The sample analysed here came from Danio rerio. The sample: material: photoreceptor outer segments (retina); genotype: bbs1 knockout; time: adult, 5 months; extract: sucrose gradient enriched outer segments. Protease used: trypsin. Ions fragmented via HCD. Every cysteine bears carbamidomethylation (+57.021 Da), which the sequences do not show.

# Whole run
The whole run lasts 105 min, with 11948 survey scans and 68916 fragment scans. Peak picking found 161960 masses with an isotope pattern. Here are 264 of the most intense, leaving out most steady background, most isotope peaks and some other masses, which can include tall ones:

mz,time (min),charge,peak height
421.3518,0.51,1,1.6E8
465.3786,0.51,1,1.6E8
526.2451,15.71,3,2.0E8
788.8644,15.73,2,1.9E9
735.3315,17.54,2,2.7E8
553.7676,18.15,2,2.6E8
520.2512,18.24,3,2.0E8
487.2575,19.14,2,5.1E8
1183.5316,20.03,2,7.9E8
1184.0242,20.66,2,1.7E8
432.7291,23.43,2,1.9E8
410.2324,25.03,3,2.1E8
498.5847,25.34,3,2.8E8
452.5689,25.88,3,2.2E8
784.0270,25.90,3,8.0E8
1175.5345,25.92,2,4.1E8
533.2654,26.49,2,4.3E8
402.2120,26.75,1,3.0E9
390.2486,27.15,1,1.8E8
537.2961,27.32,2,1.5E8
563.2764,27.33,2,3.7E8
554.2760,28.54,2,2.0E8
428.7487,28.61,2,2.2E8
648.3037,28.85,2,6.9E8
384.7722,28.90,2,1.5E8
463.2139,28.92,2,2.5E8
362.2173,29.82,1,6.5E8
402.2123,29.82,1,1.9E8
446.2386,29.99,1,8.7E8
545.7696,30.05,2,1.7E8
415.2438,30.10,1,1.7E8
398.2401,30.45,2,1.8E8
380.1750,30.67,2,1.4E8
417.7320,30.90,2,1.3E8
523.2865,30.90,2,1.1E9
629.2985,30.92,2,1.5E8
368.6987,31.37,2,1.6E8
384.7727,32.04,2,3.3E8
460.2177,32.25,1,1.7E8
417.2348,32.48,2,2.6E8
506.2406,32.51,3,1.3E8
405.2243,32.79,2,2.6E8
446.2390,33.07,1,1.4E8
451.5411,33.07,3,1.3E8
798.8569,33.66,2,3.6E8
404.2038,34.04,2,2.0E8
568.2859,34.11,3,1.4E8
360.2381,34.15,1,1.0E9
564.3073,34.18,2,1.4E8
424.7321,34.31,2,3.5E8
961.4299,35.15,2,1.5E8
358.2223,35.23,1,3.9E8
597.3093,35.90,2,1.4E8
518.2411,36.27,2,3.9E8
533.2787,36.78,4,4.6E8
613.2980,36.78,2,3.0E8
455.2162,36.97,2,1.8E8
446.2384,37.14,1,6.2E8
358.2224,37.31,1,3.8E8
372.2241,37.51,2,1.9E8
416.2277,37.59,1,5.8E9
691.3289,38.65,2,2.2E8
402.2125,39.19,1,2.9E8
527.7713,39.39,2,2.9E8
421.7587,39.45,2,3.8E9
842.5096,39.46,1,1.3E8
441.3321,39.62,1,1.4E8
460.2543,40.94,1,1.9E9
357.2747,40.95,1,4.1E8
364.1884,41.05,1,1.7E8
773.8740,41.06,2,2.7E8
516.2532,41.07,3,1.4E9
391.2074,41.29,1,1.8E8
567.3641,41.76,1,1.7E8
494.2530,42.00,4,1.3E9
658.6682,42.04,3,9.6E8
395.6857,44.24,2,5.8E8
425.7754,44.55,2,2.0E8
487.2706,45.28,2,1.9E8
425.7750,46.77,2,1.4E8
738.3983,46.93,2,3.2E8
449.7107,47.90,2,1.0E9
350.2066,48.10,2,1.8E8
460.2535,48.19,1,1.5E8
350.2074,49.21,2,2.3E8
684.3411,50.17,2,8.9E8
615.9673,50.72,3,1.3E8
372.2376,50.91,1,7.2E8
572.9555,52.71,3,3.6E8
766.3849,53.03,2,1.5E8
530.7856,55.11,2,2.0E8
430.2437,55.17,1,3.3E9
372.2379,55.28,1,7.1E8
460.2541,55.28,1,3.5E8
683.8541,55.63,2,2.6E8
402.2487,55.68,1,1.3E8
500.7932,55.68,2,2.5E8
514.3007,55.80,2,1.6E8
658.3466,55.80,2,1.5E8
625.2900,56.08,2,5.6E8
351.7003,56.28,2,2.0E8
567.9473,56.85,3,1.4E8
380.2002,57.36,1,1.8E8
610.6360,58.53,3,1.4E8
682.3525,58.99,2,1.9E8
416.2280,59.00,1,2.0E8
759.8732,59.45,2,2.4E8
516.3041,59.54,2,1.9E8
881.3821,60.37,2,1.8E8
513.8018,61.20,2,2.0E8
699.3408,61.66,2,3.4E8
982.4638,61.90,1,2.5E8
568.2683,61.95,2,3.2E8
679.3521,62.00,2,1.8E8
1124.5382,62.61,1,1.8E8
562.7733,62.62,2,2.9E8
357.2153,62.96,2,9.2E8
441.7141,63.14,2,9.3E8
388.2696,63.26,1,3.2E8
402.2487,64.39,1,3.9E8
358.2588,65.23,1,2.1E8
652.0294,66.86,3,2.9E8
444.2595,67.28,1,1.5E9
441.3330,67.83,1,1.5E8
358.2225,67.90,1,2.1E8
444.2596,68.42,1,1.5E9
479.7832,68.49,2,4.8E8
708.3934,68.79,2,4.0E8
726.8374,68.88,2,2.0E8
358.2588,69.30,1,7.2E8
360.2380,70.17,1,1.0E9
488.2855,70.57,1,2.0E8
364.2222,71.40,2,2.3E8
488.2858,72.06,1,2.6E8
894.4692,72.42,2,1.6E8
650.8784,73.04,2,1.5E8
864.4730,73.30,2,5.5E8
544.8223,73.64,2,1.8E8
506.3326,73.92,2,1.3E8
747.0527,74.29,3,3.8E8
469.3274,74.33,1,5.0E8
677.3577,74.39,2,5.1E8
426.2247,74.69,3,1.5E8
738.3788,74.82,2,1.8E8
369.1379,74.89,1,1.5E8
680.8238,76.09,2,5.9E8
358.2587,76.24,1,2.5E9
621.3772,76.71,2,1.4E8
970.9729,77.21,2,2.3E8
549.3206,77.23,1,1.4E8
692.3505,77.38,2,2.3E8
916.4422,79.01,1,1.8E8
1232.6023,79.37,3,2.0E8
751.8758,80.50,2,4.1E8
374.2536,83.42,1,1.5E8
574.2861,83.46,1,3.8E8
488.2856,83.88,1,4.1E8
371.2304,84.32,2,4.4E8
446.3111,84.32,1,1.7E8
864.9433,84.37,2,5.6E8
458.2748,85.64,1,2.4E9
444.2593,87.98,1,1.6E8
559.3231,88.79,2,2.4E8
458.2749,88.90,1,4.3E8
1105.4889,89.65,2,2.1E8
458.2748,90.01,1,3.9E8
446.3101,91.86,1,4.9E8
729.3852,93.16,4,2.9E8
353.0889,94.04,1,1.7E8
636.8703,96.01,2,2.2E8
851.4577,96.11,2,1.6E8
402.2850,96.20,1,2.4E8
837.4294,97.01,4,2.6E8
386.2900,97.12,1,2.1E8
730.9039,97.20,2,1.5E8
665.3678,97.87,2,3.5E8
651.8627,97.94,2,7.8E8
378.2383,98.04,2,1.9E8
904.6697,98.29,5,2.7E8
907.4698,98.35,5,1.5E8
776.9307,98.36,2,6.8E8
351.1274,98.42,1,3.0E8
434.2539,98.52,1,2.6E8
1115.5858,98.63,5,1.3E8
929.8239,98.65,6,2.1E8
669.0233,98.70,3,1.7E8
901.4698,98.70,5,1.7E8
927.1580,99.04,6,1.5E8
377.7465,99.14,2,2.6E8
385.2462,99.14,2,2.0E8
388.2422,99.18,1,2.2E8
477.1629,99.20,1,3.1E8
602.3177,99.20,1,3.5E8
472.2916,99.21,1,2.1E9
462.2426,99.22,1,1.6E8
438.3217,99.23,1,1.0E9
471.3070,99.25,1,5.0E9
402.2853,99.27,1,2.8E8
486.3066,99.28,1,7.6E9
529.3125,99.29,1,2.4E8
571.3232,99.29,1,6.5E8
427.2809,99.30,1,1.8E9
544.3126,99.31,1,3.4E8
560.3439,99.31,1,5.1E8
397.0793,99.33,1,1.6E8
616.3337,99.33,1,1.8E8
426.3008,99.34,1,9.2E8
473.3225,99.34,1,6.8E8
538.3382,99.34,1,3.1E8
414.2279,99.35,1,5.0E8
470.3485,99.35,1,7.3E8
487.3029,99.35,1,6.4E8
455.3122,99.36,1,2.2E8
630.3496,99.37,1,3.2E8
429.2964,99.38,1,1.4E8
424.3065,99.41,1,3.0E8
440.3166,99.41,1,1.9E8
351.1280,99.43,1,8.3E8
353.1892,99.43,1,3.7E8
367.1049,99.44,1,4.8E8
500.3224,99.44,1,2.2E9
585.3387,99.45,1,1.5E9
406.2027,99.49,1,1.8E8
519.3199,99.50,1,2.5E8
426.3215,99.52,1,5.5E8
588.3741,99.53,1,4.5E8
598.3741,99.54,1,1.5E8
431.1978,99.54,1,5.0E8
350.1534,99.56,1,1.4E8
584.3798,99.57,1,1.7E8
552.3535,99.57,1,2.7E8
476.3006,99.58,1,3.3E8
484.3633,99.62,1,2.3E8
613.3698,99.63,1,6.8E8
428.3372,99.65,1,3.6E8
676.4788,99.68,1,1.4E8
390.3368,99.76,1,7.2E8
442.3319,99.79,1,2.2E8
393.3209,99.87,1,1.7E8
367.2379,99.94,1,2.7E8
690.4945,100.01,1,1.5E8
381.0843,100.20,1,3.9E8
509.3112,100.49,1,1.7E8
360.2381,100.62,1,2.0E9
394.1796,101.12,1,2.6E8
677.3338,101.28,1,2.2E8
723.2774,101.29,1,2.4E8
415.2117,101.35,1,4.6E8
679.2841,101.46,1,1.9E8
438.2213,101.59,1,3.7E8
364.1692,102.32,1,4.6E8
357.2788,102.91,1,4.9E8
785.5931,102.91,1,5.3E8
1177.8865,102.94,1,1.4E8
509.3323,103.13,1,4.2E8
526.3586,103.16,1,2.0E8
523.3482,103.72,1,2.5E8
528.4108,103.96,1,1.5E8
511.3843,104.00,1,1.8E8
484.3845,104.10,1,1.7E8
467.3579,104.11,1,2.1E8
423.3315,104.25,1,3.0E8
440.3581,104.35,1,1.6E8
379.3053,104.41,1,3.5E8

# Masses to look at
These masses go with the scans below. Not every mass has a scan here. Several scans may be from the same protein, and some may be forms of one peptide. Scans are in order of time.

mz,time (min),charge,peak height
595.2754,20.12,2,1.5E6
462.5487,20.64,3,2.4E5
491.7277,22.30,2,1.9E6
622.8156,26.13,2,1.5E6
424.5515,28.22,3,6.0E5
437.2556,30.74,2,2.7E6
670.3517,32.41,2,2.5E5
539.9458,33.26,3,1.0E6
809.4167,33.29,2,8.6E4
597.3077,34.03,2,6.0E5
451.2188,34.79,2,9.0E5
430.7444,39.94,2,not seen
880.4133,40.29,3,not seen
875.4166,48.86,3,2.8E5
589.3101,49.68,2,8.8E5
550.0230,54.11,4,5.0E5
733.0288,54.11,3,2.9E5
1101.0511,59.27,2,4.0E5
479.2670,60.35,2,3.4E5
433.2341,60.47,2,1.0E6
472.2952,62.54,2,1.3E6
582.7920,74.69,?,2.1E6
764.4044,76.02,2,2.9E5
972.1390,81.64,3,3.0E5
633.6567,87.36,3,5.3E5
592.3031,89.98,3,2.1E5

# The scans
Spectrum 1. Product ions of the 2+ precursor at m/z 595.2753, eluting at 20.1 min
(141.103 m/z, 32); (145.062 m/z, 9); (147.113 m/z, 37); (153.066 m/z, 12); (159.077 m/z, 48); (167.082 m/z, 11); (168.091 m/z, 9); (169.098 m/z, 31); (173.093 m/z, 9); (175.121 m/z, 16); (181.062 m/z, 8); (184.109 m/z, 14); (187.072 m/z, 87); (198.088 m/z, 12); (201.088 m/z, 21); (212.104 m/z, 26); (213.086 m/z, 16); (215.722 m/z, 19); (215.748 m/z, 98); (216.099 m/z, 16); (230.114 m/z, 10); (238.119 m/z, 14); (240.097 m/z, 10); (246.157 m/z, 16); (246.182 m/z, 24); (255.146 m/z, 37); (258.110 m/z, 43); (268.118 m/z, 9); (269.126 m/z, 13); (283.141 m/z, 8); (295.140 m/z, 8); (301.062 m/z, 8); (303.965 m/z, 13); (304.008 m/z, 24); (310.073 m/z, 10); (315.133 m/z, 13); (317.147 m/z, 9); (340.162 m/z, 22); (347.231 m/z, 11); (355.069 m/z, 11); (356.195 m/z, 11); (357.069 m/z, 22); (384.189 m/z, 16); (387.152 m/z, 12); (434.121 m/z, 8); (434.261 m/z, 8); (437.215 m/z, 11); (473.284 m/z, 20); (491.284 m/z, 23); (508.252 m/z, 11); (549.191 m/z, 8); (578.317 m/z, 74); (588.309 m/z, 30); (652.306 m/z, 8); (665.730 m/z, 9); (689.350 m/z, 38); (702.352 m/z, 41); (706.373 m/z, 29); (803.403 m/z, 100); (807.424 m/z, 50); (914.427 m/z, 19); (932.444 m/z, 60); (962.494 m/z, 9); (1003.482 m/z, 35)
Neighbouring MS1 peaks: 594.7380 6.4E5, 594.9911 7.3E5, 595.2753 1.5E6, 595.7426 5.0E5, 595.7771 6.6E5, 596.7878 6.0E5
Candidates:
#1 DAAETNDNIAR [almost certain]
Protein: Ubiquinol-cytochrome-c reductase complex assembly factor 3 (uqcc3, B3DFP2)
What each peak is: [(803.403, "y7"), (187.072, "b2"), (932.444, "y8"), (159.077, "a2"), (258.110, "b3"), (702.352, "y6"), (1003.482, "y9"), (588.309, "y5"), (473.284, "y4"), (914.427, "y8-H2O"), (246.157, "y2"), (175.121, "y1"), (387.152, "b4"), (240.097, "b3-H2O"), (230.114, "a3")]

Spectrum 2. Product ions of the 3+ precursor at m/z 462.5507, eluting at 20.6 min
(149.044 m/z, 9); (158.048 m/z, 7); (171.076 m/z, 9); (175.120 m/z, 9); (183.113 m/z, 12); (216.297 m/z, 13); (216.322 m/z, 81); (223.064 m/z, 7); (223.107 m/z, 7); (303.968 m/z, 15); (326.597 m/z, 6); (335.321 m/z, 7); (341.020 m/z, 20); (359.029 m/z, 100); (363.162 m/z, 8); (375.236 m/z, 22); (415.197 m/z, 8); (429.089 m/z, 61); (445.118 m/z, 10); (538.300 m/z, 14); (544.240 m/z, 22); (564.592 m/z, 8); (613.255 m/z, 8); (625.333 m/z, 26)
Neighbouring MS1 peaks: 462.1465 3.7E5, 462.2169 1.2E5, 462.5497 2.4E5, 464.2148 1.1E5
Candidates:
#1 REEESESYTVR via the M+1 peak [almost certain]
Protein: Receptor-type tyrosine-protein phosphatase alpha (ptpra, F1QE38)
What each peak is: [(625.333, "y5"), (375.236, "y3"), (544.240, "b4"), (538.300, "y4"), (175.120, "y1"), (613.255, "b5-H2O"), (415.197, "b3")]

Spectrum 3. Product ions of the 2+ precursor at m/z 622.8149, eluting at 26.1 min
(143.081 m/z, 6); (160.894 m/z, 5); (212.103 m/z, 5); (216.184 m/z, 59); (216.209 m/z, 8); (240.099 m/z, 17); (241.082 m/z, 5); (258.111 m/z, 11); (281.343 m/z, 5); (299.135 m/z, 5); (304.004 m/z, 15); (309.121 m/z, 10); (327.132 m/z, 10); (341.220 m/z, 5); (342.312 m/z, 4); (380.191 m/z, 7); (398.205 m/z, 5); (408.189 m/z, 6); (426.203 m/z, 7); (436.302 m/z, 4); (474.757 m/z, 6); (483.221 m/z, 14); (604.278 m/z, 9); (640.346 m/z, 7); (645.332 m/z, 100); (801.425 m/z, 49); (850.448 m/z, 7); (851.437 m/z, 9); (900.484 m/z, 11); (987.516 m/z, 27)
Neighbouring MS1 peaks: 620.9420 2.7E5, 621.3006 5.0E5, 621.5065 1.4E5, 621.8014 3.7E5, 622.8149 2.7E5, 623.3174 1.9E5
Candidates:
#1 EQSVGVPQTSGR [highly likely]
Protein: Microtubule-associated protein (map4l, A0A8M2BJ02)
What each peak is: [(645.332, "y6"), (801.425, "y8"), (987.516, "y10"), (240.099, "b2-H2O"), (483.221, "b5-H2O"), (258.111, "b2"), (900.484, "y9"), (327.132, "b3-H2O"), (426.203, "b4-H2O"), (241.082, "b2-NH3")]

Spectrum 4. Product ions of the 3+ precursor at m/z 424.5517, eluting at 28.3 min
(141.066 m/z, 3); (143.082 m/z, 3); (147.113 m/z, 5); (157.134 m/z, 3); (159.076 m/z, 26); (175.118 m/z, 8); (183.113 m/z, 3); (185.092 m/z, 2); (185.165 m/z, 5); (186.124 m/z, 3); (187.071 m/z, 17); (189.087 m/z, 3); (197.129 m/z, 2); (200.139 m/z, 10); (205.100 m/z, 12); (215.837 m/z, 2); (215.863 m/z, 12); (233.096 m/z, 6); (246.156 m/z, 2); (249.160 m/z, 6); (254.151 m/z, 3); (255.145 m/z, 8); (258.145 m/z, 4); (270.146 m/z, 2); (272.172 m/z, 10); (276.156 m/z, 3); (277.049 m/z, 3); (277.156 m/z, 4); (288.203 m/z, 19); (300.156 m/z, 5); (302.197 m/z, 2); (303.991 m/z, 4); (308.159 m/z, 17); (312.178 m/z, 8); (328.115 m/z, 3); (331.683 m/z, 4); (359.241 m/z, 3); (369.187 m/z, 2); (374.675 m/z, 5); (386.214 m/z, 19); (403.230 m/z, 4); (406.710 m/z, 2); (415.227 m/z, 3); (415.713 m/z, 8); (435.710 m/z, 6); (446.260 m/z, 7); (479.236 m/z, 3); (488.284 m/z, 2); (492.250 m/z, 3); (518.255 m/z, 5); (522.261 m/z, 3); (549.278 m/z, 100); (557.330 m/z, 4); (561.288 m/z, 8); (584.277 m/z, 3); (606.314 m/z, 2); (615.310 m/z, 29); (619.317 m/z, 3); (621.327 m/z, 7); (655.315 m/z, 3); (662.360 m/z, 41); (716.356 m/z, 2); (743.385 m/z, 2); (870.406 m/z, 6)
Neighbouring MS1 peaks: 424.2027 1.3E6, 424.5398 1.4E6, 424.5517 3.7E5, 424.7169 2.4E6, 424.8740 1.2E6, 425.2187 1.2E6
Candidates:
#1 STVISQEVDHR via the M+1 peak [more likely than not]
Protein: Microtubule-associated protein (map4l, A0A8M2BJ02), if the peptide is right
What each peak is: [(205.100, "y3-H2O++"), (175.118, "y1"), (312.178, "y2"), (870.406, "y7"), (435.710, "y7++"), (492.250, "y8++"), (189.087, "b2"), (655.315, "y5"), (270.146, "b3-H2O")]

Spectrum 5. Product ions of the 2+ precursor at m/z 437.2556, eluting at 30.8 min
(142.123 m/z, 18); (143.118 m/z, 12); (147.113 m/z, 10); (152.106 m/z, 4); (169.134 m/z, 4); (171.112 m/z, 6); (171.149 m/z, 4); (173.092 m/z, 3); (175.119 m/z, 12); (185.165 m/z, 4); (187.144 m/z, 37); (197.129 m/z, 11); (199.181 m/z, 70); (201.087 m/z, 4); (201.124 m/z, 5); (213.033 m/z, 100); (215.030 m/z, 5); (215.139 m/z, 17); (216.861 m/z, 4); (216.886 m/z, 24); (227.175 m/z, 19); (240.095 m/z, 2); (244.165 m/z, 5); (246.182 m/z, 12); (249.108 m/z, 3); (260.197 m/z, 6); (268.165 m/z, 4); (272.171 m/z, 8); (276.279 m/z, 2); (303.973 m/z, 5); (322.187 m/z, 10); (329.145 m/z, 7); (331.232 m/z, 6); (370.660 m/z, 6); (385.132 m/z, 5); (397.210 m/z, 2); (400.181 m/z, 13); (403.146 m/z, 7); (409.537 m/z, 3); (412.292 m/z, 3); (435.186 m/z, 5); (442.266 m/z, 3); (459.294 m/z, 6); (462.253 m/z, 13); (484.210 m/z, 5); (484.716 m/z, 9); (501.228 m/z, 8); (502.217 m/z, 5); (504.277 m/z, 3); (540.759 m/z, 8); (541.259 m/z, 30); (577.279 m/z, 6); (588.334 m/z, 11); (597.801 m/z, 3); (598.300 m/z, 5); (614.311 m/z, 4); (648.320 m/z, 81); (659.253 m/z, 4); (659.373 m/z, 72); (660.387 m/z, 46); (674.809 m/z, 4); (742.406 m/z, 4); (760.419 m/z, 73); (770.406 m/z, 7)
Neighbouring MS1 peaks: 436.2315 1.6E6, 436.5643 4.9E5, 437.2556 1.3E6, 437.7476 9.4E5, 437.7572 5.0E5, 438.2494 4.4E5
Candidates:
#1 ITAEQALK [almost certain]
Protein: calcium/calmodulin-dependent protein kinase (camk2g1, A0A8M2B2E6)
What each peak is: [(760.419, "y7"), (659.373, "y6"), (187.144, "a2"), (215.139, "b2"), (400.181, "AEQA internal"), (588.334, "y5"), (197.129, "b2-H2O"), (147.113, "y1"), (329.145, "AEQ internal"), (260.197, "y2"), (331.232, "y3"), (459.294, "y4"), (742.406, "y7-H2O"), (268.165, "b3-H2O"), (614.311, "b6"), (442.266, "y4-NH3"), (397.210, "b4-H2O")]

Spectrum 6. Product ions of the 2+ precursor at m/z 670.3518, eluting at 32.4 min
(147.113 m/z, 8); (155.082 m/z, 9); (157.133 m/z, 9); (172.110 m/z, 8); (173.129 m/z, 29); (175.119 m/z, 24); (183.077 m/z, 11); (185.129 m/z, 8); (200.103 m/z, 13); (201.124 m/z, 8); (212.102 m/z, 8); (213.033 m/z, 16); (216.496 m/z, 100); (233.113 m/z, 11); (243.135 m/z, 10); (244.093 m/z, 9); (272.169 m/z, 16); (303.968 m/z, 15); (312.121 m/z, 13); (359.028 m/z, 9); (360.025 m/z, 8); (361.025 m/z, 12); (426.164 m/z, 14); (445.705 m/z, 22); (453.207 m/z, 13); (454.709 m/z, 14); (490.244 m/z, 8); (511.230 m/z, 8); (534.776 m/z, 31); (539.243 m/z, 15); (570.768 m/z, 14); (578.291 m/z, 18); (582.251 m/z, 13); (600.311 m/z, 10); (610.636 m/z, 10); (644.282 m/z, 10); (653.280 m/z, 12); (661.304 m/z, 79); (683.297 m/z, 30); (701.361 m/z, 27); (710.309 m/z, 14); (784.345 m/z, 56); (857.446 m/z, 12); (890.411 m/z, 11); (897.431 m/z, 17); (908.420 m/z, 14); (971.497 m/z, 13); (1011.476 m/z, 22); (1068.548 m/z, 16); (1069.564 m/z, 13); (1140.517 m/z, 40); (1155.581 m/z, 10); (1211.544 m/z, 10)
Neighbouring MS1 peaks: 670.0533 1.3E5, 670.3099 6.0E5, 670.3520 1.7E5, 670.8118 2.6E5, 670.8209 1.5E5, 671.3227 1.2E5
Candidates:
#1 AISPNGVTSGPSPR [almost certain]
Protein: Microtubule-associated protein (map4l, A0A8M2BJ02)
What each peak is: [(534.776, "y11++"), (701.361, "y7"), (175.119, "y1"), (578.291, "y12++"), (1068.548, "b12"), (272.169, "y2"), (971.497, "y10"), (857.446, "y9"), (600.311, "y6"), (1155.581, "y12"), (157.133, "a2"), (185.129, "b2")]
Likely co-fragmented peptide: QAENLTTEYDR/2 at m/z 670.31, with b2 200.103, y3 453.207, y4 582.251, y5 683.297, y6 784.345, y7 897.431, y8 1011.476, y9 1140.517

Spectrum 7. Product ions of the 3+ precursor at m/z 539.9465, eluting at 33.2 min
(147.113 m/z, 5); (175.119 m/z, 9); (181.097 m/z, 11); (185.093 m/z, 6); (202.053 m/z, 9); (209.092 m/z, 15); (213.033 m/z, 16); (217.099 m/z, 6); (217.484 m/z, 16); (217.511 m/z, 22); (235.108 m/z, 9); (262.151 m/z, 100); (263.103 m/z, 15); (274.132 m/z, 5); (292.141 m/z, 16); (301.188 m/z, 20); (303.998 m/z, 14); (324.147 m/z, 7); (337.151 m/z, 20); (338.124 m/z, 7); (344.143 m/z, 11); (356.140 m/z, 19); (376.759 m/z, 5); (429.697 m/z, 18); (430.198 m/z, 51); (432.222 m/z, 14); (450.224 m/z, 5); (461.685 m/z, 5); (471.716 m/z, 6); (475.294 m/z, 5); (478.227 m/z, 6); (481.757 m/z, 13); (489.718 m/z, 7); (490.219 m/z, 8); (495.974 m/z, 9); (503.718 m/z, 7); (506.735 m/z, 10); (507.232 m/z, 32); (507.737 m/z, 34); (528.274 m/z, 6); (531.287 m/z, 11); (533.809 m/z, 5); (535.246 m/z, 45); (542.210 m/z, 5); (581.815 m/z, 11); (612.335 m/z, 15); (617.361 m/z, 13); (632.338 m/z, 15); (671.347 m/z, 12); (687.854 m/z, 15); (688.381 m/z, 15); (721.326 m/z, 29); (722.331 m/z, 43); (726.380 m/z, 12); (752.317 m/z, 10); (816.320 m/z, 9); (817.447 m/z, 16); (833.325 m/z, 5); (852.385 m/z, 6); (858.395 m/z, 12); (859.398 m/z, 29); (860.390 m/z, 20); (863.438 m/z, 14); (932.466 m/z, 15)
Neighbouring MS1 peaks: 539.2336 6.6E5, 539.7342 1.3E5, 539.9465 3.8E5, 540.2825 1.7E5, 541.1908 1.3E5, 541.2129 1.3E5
Candidates:
#1 EPQTTVVHNPVDGPK [almost certain]
Protein: calcium/calmodulin-dependent protein kinase (camk2g1, A0A8M2B2E6)
What each peak is: [(337.151, "b3-H2O"), (301.188, "y3"), (209.092, "b2-H2O"), (612.335, "y6"), (687.854, "y13-NH3++"), (632.338, "y12++"), (863.438, "y8"), (432.222, "y8++"), (481.757, "y9++"), (726.380, "y7"), (531.287, "y10++"), (581.815, "y11++"), (147.113, "y1")]

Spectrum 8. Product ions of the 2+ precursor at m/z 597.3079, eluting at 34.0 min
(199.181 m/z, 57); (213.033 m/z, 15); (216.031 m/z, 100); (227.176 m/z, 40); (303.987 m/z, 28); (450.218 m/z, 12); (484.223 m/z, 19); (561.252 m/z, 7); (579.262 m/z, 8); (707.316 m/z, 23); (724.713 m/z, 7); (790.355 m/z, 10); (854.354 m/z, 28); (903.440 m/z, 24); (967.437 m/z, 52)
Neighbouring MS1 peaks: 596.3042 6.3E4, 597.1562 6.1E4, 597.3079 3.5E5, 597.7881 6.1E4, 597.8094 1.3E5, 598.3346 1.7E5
Candidates:
#1 ILLM[Oxidation]QESSEK [almost certain]
Protein: Microtubule-associated protein (map4l, A0A8M2BJ02)
What each peak is: [(199.181, "a2"), (967.437, "y8"), (227.176, "b2"), (854.354, "y7"), (903.440, "y8-CH4SO"), (707.316, "y6"), (484.223, "y8++"), (450.218, "y4"), (790.355, "y7-CH4SO"), (579.262, "y5"), (561.252, "y5-H2O")]

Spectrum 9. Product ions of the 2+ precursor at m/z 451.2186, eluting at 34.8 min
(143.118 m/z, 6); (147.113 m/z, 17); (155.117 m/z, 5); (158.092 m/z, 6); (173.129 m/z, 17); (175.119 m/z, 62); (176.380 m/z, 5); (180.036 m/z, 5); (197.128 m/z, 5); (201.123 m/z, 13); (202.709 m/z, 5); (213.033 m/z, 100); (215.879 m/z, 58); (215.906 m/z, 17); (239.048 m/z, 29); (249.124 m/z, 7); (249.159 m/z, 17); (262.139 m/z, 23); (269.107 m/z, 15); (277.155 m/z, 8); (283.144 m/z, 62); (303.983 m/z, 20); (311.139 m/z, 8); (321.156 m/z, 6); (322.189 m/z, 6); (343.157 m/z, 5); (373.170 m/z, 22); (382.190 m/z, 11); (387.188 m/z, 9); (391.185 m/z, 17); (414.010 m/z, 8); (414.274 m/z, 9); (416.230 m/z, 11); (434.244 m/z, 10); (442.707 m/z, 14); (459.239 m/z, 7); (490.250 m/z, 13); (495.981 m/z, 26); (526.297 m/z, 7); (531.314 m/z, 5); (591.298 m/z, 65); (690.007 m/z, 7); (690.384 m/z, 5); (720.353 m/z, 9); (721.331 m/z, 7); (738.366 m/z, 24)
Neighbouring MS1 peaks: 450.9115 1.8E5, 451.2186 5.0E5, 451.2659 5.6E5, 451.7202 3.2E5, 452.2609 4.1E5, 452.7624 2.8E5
Candidates:
#1 YFTVEDK [almost certain]
Protein: Microtubule-associated protein (map4l, A0A8M2BJ02)
What each peak is: [(591.298, "y5"), (283.144, "a2"), (738.366, "y6"), (262.139, "y2"), (373.170, "y3-H2O"), (147.113, "y1"), (391.185, "y3"), (442.707, "p-NH3++"), (490.250, "y4"), (720.353, "y6-H2O"), (311.139, "b2")]

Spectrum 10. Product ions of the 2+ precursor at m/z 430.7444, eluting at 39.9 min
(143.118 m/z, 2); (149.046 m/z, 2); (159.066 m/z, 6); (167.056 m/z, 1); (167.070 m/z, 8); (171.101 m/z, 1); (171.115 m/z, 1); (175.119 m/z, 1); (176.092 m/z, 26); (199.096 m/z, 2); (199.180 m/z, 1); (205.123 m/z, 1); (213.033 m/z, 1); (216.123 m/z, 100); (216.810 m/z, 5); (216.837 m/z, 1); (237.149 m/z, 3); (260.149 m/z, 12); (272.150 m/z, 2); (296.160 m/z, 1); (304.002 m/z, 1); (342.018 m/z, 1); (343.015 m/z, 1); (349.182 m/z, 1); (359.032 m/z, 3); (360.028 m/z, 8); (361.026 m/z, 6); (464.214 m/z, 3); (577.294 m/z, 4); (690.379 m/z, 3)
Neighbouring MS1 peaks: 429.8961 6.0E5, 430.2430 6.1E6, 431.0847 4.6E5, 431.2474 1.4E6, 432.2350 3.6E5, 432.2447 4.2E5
Candidates:
#1 GILLDSSR [highly likely]
Protein: Beta-hexosaminidase (hexb, A2BHD8)
What each peak is: [(577.294, "y5"), (690.379, "y6"), (464.214, "y4"), (143.118, "a2"), (349.182, "y3"), (175.119, "y1"), (171.115, "b2")]

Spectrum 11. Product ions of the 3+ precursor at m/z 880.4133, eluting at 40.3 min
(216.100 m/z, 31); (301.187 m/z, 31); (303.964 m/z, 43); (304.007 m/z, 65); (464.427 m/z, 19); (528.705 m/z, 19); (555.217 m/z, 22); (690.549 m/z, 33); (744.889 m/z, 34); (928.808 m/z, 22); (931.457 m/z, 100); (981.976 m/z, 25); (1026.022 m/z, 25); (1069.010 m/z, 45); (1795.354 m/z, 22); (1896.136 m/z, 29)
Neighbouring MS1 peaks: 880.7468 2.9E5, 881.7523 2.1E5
Candidates:
#1 ESNTASSTPM[Oxidation]EPQTTVVHNPVDGPK [about even]
Protein: calcium/calmodulin-dependent protein kinase (camk2g1, A0A8M2B2E6), if the peptide is right
What each peak is: [(931.457, "y17++"), (1069.010, "y20++"), (744.889, "y14++"), (301.187, "y3"), (981.976, "y18++")]

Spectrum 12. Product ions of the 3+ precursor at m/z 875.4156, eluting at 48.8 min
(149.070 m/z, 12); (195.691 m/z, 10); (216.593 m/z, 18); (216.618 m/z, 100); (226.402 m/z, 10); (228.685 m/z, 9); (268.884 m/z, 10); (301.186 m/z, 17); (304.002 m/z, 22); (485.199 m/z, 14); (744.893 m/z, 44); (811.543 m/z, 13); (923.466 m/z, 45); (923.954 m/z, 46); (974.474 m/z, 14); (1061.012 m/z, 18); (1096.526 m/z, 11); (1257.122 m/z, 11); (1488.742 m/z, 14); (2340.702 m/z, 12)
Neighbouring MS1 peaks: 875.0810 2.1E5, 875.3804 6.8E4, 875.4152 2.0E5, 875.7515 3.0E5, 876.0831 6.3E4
Candidates:
#1 ESNTASSTPMEPQTTVVHNPVDGPK via the M+1 peak [about even]
Protein: calcium/calmodulin-dependent protein kinase (camk2g1, A0A8M2B2E6), if the peptide is right
What each peak is: [(923.466, "y17++"), (744.893, "y14++"), (1061.012, "y20++"), (301.186, "y3"), (485.199, "b5-H2O"), (1096.526, "y21++")]

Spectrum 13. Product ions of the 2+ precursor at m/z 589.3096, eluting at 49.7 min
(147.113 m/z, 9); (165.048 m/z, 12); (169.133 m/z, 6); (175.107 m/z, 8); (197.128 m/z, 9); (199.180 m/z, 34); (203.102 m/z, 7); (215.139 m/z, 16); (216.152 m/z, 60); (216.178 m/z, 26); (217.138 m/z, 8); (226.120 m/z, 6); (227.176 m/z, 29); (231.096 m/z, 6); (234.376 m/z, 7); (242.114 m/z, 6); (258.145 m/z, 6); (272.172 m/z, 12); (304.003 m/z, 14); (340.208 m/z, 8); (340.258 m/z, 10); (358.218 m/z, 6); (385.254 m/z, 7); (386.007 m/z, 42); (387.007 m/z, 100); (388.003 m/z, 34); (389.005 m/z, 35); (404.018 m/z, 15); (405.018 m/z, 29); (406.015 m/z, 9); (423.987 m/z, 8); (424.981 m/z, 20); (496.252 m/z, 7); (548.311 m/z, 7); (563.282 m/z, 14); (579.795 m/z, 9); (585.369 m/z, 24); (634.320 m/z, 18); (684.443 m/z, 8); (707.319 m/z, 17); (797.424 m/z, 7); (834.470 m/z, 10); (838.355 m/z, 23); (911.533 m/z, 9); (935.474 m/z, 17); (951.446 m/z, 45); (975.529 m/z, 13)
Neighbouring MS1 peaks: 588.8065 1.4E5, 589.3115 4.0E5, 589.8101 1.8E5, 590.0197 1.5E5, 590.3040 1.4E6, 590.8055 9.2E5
Against scan 8, the neutral mass is about 16.00 Da lighter. The peaks in common include that scan's b2 and y6. Shifted by that mass: that scan's y7 to 838.355, y8 to 951.446.
Candidates:
#1 ILLMQESSEK [highly likely]
Protein: Microtubule-associated protein (map4l, A0A8M2BJ02)
What each peak is: [(951.446, "y8"), (199.180, "a2"), (227.176, "b2"), (838.355, "y7"), (707.319, "y6"), (340.258, "b3"), (147.113, "y1"), (797.424, "b7-H2O"), (258.145, "y2-H2O"), (358.218, "LLM internal")]

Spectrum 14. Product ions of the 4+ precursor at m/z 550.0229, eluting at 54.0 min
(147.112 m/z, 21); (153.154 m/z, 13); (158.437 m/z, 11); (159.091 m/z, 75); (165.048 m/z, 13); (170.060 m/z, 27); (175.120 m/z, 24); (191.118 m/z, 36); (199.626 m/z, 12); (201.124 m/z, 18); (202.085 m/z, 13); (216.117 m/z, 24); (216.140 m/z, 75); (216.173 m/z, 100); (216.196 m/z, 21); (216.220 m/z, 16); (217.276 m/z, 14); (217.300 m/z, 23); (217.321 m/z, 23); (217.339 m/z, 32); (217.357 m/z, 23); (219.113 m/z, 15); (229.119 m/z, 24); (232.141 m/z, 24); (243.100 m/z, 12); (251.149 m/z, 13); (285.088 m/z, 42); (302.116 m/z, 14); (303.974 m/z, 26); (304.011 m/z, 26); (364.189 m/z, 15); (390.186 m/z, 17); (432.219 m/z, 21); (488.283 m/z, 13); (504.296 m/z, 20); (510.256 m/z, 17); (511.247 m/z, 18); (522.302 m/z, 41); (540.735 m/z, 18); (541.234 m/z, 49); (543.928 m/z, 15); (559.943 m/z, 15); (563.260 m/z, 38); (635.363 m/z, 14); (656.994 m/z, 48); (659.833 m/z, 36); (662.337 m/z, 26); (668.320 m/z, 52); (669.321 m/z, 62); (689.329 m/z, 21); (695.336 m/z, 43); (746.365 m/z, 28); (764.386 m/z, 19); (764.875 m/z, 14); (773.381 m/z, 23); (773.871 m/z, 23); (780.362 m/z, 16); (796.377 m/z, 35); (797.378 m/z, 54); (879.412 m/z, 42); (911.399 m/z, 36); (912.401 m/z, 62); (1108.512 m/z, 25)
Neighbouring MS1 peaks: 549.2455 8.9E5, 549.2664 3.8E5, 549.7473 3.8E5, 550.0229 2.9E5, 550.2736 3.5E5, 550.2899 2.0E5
Candidates:
#1 IDGPVSHGPTKPDSFVMDAAR [highly likely]
Protein: Ubiquitin carboxyl-terminal hydrolase (uchl1, Q7ZTI4)
What each peak is: [(669.321, "y12++"), (656.994, "y19+++"), (695.336, "y20+++"), (879.412, "y8-NH3"), (563.260, "y5"), (746.365, "y14++"), (662.337, "y6"), (1108.512, "y10"), (229.119, "b2"), (175.120, "y1"), (432.219, "y4"), (201.124, "a2")]

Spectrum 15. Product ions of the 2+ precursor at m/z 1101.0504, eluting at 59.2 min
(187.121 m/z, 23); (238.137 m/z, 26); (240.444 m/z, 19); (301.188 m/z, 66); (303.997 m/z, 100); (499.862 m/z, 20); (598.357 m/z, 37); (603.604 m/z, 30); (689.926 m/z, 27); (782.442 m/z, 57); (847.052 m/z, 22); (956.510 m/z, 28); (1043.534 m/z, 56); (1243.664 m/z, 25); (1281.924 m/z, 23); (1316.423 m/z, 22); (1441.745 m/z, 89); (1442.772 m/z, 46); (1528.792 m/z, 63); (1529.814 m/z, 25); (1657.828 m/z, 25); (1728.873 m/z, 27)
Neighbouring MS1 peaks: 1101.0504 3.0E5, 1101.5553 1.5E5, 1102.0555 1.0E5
Candidates:
#1 NLGSTAESPTSLSSSPSPLSPGK [highly likely]
Protein: Microtubule-associated protein (map4l, A0A8M2BJ02)
What each peak is: [(1441.745, "y15"), (301.188, "y3"), (1528.792, "y16"), (782.442, "y8"), (1043.534, "y11"), (598.357, "y6"), (956.510, "y10"), (1728.873, "y18"), (1657.828, "y17"), (1243.664, "y13")]

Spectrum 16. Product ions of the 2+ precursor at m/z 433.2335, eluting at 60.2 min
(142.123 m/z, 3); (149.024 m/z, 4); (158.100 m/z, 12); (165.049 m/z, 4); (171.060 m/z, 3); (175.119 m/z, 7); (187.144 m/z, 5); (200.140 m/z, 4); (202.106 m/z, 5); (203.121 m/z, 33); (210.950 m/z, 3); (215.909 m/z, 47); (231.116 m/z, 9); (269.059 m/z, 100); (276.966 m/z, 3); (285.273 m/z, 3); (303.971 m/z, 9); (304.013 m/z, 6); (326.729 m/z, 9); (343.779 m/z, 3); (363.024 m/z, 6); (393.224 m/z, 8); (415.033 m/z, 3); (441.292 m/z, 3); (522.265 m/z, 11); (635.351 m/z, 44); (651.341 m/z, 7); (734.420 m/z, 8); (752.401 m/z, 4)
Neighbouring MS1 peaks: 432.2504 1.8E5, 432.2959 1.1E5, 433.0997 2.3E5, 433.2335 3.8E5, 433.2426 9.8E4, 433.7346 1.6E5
Candidates:
#1 MVIEFAR [almost certain]
Protein: Beta-hexosaminidase (hexb, A2BHD8)
What each peak is: [(635.351, "y5"), (203.121, "a2"), (522.265, "y4"), (231.116, "b2"), (734.420, "y6"), (393.224, "y3"), (175.119, "y1")]

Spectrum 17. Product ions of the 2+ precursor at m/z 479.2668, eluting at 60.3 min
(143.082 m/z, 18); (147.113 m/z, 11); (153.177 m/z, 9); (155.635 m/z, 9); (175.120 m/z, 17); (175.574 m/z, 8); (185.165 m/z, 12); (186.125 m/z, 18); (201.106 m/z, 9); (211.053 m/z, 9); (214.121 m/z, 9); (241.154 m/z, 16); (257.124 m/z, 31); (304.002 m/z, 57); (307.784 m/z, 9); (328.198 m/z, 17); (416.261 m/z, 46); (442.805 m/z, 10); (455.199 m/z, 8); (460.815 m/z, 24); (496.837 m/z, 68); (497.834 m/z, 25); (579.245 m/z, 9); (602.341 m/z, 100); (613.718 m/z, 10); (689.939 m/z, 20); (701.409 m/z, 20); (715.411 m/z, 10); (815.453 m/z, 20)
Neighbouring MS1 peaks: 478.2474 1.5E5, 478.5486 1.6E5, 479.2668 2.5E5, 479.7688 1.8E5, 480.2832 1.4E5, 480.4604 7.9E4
Candidates:
#1 AANVWGALR [almost certain]
Protein: Beta-hexosaminidase (hexb, A2BHD8)
What each peak is: [(602.341, "y5"), (416.261, "y4"), (257.124, "b3"), (815.453, "y7"), (701.409, "y6"), (143.082, "b2"), (186.125, "NV-CO internal"), (175.120, "y1"), (214.121, "NV internal")]

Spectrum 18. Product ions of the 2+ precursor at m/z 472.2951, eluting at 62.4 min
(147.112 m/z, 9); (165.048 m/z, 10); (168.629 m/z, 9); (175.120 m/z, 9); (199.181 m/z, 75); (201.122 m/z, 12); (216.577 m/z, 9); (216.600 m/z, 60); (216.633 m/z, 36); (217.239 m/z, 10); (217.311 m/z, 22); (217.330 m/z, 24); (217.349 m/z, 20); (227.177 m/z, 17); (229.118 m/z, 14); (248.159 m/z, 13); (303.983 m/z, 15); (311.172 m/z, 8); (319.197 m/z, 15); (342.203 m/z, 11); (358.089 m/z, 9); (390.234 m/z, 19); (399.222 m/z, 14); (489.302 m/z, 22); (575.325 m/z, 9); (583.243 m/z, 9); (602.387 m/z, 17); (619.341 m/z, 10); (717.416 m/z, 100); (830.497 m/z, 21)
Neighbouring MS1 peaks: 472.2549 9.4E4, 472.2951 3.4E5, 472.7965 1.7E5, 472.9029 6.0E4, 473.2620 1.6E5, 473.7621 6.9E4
Candidates:
#1 LLDIVAATK [almost certain]
Protein: Beta-hexosaminidase (hexb, A2BHD8)
What each peak is: [(717.416, "y7"), (199.181, "a2"), (489.302, "y5"), (830.497, "y8"), (390.234, "y4"), (602.387, "y6"), (227.177, "b2"), (319.197, "y3"), (399.222, "DIVA internal"), (229.118, "LD internal"), (248.159, "y2"), (201.122, "LD-CO internal"), (342.203, "b3"), (147.112, "y1")]

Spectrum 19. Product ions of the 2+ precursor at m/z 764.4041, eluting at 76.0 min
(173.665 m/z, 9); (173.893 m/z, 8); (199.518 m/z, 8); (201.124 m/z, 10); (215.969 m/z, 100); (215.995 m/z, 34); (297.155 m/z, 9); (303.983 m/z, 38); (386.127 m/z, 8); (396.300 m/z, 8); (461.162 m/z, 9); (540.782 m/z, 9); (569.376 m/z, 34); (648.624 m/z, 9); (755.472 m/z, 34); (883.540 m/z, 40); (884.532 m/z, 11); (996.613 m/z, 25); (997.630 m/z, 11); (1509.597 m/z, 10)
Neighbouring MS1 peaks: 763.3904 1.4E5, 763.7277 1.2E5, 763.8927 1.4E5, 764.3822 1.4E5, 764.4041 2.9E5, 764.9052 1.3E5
Candidates:
#1 ADDTELQSVPLLAR [highly likely]
Protein: Receptor-type tyrosine-protein phosphatase alpha (ptpra, F1QE38)
What each peak is: [(883.540, "y8"), (755.472, "y7"), (569.376, "y5"), (996.613, "y9")]

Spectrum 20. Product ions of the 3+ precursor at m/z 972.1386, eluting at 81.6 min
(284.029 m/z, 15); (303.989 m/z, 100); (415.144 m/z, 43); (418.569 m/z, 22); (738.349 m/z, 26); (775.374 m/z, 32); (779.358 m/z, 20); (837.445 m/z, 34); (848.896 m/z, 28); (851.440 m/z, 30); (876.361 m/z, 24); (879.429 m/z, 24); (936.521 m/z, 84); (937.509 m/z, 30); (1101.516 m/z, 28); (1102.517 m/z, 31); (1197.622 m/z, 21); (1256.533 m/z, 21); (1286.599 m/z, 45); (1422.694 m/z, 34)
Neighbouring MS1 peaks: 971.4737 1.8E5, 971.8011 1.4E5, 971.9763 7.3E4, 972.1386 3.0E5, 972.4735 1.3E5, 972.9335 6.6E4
Candidates:
#1 VHLTSLEGVPDSDYINASYINGYQEK via the M+2 peak [about even]
Protein: Receptor-type tyrosine-protein phosphatase alpha (ptpra, F1QE38), if the peptide is right
What each peak is: [(936.521, "b9"), (1286.599, "y11"), (415.144, "PDSD internal"), (837.445, "b8"), (1102.517, "y9 isotope"), (851.440, "y7"), (1101.516, "y9"), (738.349, "y6")]

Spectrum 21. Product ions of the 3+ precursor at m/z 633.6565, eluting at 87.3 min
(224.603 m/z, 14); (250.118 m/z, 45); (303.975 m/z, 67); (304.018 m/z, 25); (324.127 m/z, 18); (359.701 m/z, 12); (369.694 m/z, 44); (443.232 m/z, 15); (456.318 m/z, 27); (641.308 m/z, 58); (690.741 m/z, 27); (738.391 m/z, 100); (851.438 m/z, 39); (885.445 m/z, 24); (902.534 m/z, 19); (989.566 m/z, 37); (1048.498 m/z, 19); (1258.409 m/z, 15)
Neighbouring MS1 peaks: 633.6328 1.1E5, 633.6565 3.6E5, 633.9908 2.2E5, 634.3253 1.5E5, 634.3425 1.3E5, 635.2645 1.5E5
Candidates:
#1 DHAVFAPLYFPSELHR [highly likely]
Protein: Heme oxygenase 2a isoform X1 (hmox2a, A0AC58IDC7)
What each peak is: [(738.391, "y6"), (641.308, "b6"), (369.694, "y6++"), (851.438, "b8"), (885.445, "y7"), (324.127, "b3"), (443.232, "y7++")]

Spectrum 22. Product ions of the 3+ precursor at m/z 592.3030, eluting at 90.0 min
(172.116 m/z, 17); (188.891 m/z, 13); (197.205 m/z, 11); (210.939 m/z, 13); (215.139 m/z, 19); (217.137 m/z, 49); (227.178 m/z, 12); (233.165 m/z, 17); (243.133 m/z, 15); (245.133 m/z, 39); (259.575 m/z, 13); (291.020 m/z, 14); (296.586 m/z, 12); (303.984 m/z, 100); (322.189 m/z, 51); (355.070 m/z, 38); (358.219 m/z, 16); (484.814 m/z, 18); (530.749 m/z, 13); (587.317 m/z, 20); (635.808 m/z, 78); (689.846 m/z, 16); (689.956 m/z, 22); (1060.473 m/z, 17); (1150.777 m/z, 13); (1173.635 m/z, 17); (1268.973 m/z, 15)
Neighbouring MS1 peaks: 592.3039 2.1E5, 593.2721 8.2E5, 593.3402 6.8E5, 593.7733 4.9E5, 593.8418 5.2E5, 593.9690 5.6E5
Candidates:
#1 MLLFPLTQQHEDFR [highly likely]
Protein: Ubiquitin carboxyl-terminal hydrolase (uchl1, Q7ZTI4)
What each peak is: [(635.808, "y10++"), (322.189, "y2"), (217.137, "a2"), (245.133, "b2"), (1060.473, "y8"), (358.219, "b3"), (530.749, "y8++")]

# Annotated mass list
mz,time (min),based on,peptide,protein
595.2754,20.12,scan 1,DAAETNDNIAR,uqcc3
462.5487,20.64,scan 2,REEESESYTVR via the M+1 peak,ptpra
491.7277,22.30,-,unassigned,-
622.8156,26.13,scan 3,EQSVGVPQTSGR,map4l
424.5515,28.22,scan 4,STVISQEVDHR via the M+1 peak (uncertain),"map4l, if the peptide is right"
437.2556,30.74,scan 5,ITAEQALK,camk2g1
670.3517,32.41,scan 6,AISPNGVTSGPSPR,map4l
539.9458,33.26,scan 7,EPQTTVVHNPVDGPK,camk2g1
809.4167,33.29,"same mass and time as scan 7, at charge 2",EPQTTVVHNPVDGPK,camk2g1
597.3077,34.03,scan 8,ILLM[Oxidation]QESSEK,map4l
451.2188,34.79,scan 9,YFTVEDK,map4l
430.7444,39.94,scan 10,GILLDSSR,hexb
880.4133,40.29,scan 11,ESNTASSTPM[Oxidation]EPQTTVVHNPVDGPK (uncertain),"camk2g1, if the peptide is right"
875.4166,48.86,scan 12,ESNTASSTPMEPQTTVVHNPVDGPK via the M+1 peak (uncertain),"camk2g1, if the peptide is right"
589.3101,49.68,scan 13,ILLMQESSEK,map4l
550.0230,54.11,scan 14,IDGPVSHGPTKPDSFVMDAAR,uchl1
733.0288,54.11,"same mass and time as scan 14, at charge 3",IDGPVSHGPTKPDSFVMDAAR,uchl1
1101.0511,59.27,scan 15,NLGSTAESPTSLSSSPSPLSPGK,map4l
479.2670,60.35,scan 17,AANVWGALR,hexb
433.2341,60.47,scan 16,MVIEFAR,hexb
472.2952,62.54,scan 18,LLDIVAATK,hexb
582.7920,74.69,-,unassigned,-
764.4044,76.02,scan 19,ADDTELQSVPLLAR,ptpra
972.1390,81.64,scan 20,VHLTSLEGVPDSDYINASYINGYQEK via the M+2 peak (uncertain),"ptpra, if the peptide is right"
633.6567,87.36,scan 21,DHAVFAPLYFPSELHR,hmox2a
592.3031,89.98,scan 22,MLLFPLTQQHEDFR,uchl1

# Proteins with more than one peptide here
- Scans 2 and 19: 2 peptides of Receptor-type tyrosine-protein phosphatase alpha (ptpra, F1QE38). These scans cover residues 226-239 and 693-703 of its 831 residues. Scan 20 may belong here too.
- Scans 3, 6, 8, 9, 13 and 15: 5 peptides of Microtubule-associated protein (map4l, A0A8M2BJ02). These scans cover residues 79-115, 210-216 and 234-255 of its 794 residues. Scan 4 may belong here too.
- Scans 5 and 7: 2 peptides of calcium/calmodulin-dependent protein kinase (camk2g1, A0A8M2B2E6). These scans cover residues 261-268 and 380-394 of its 627 residues. Scans 11 and 12 may belong here too.
- Scans 10, 16, 17 and 18: 4 peptides of Beta-hexosaminidase (hexb, A2BHD8). These scans cover residues 144-152, 186-193, 256-262 and 374-382 of its 541 residues.
- Scans 14 and 22: 2 peptides of Ubiquitin carboxyl-terminal hydrolase (uchl1, Q7ZTI4). These scans cover residues 50-63 and 175-195 of its 218 residues.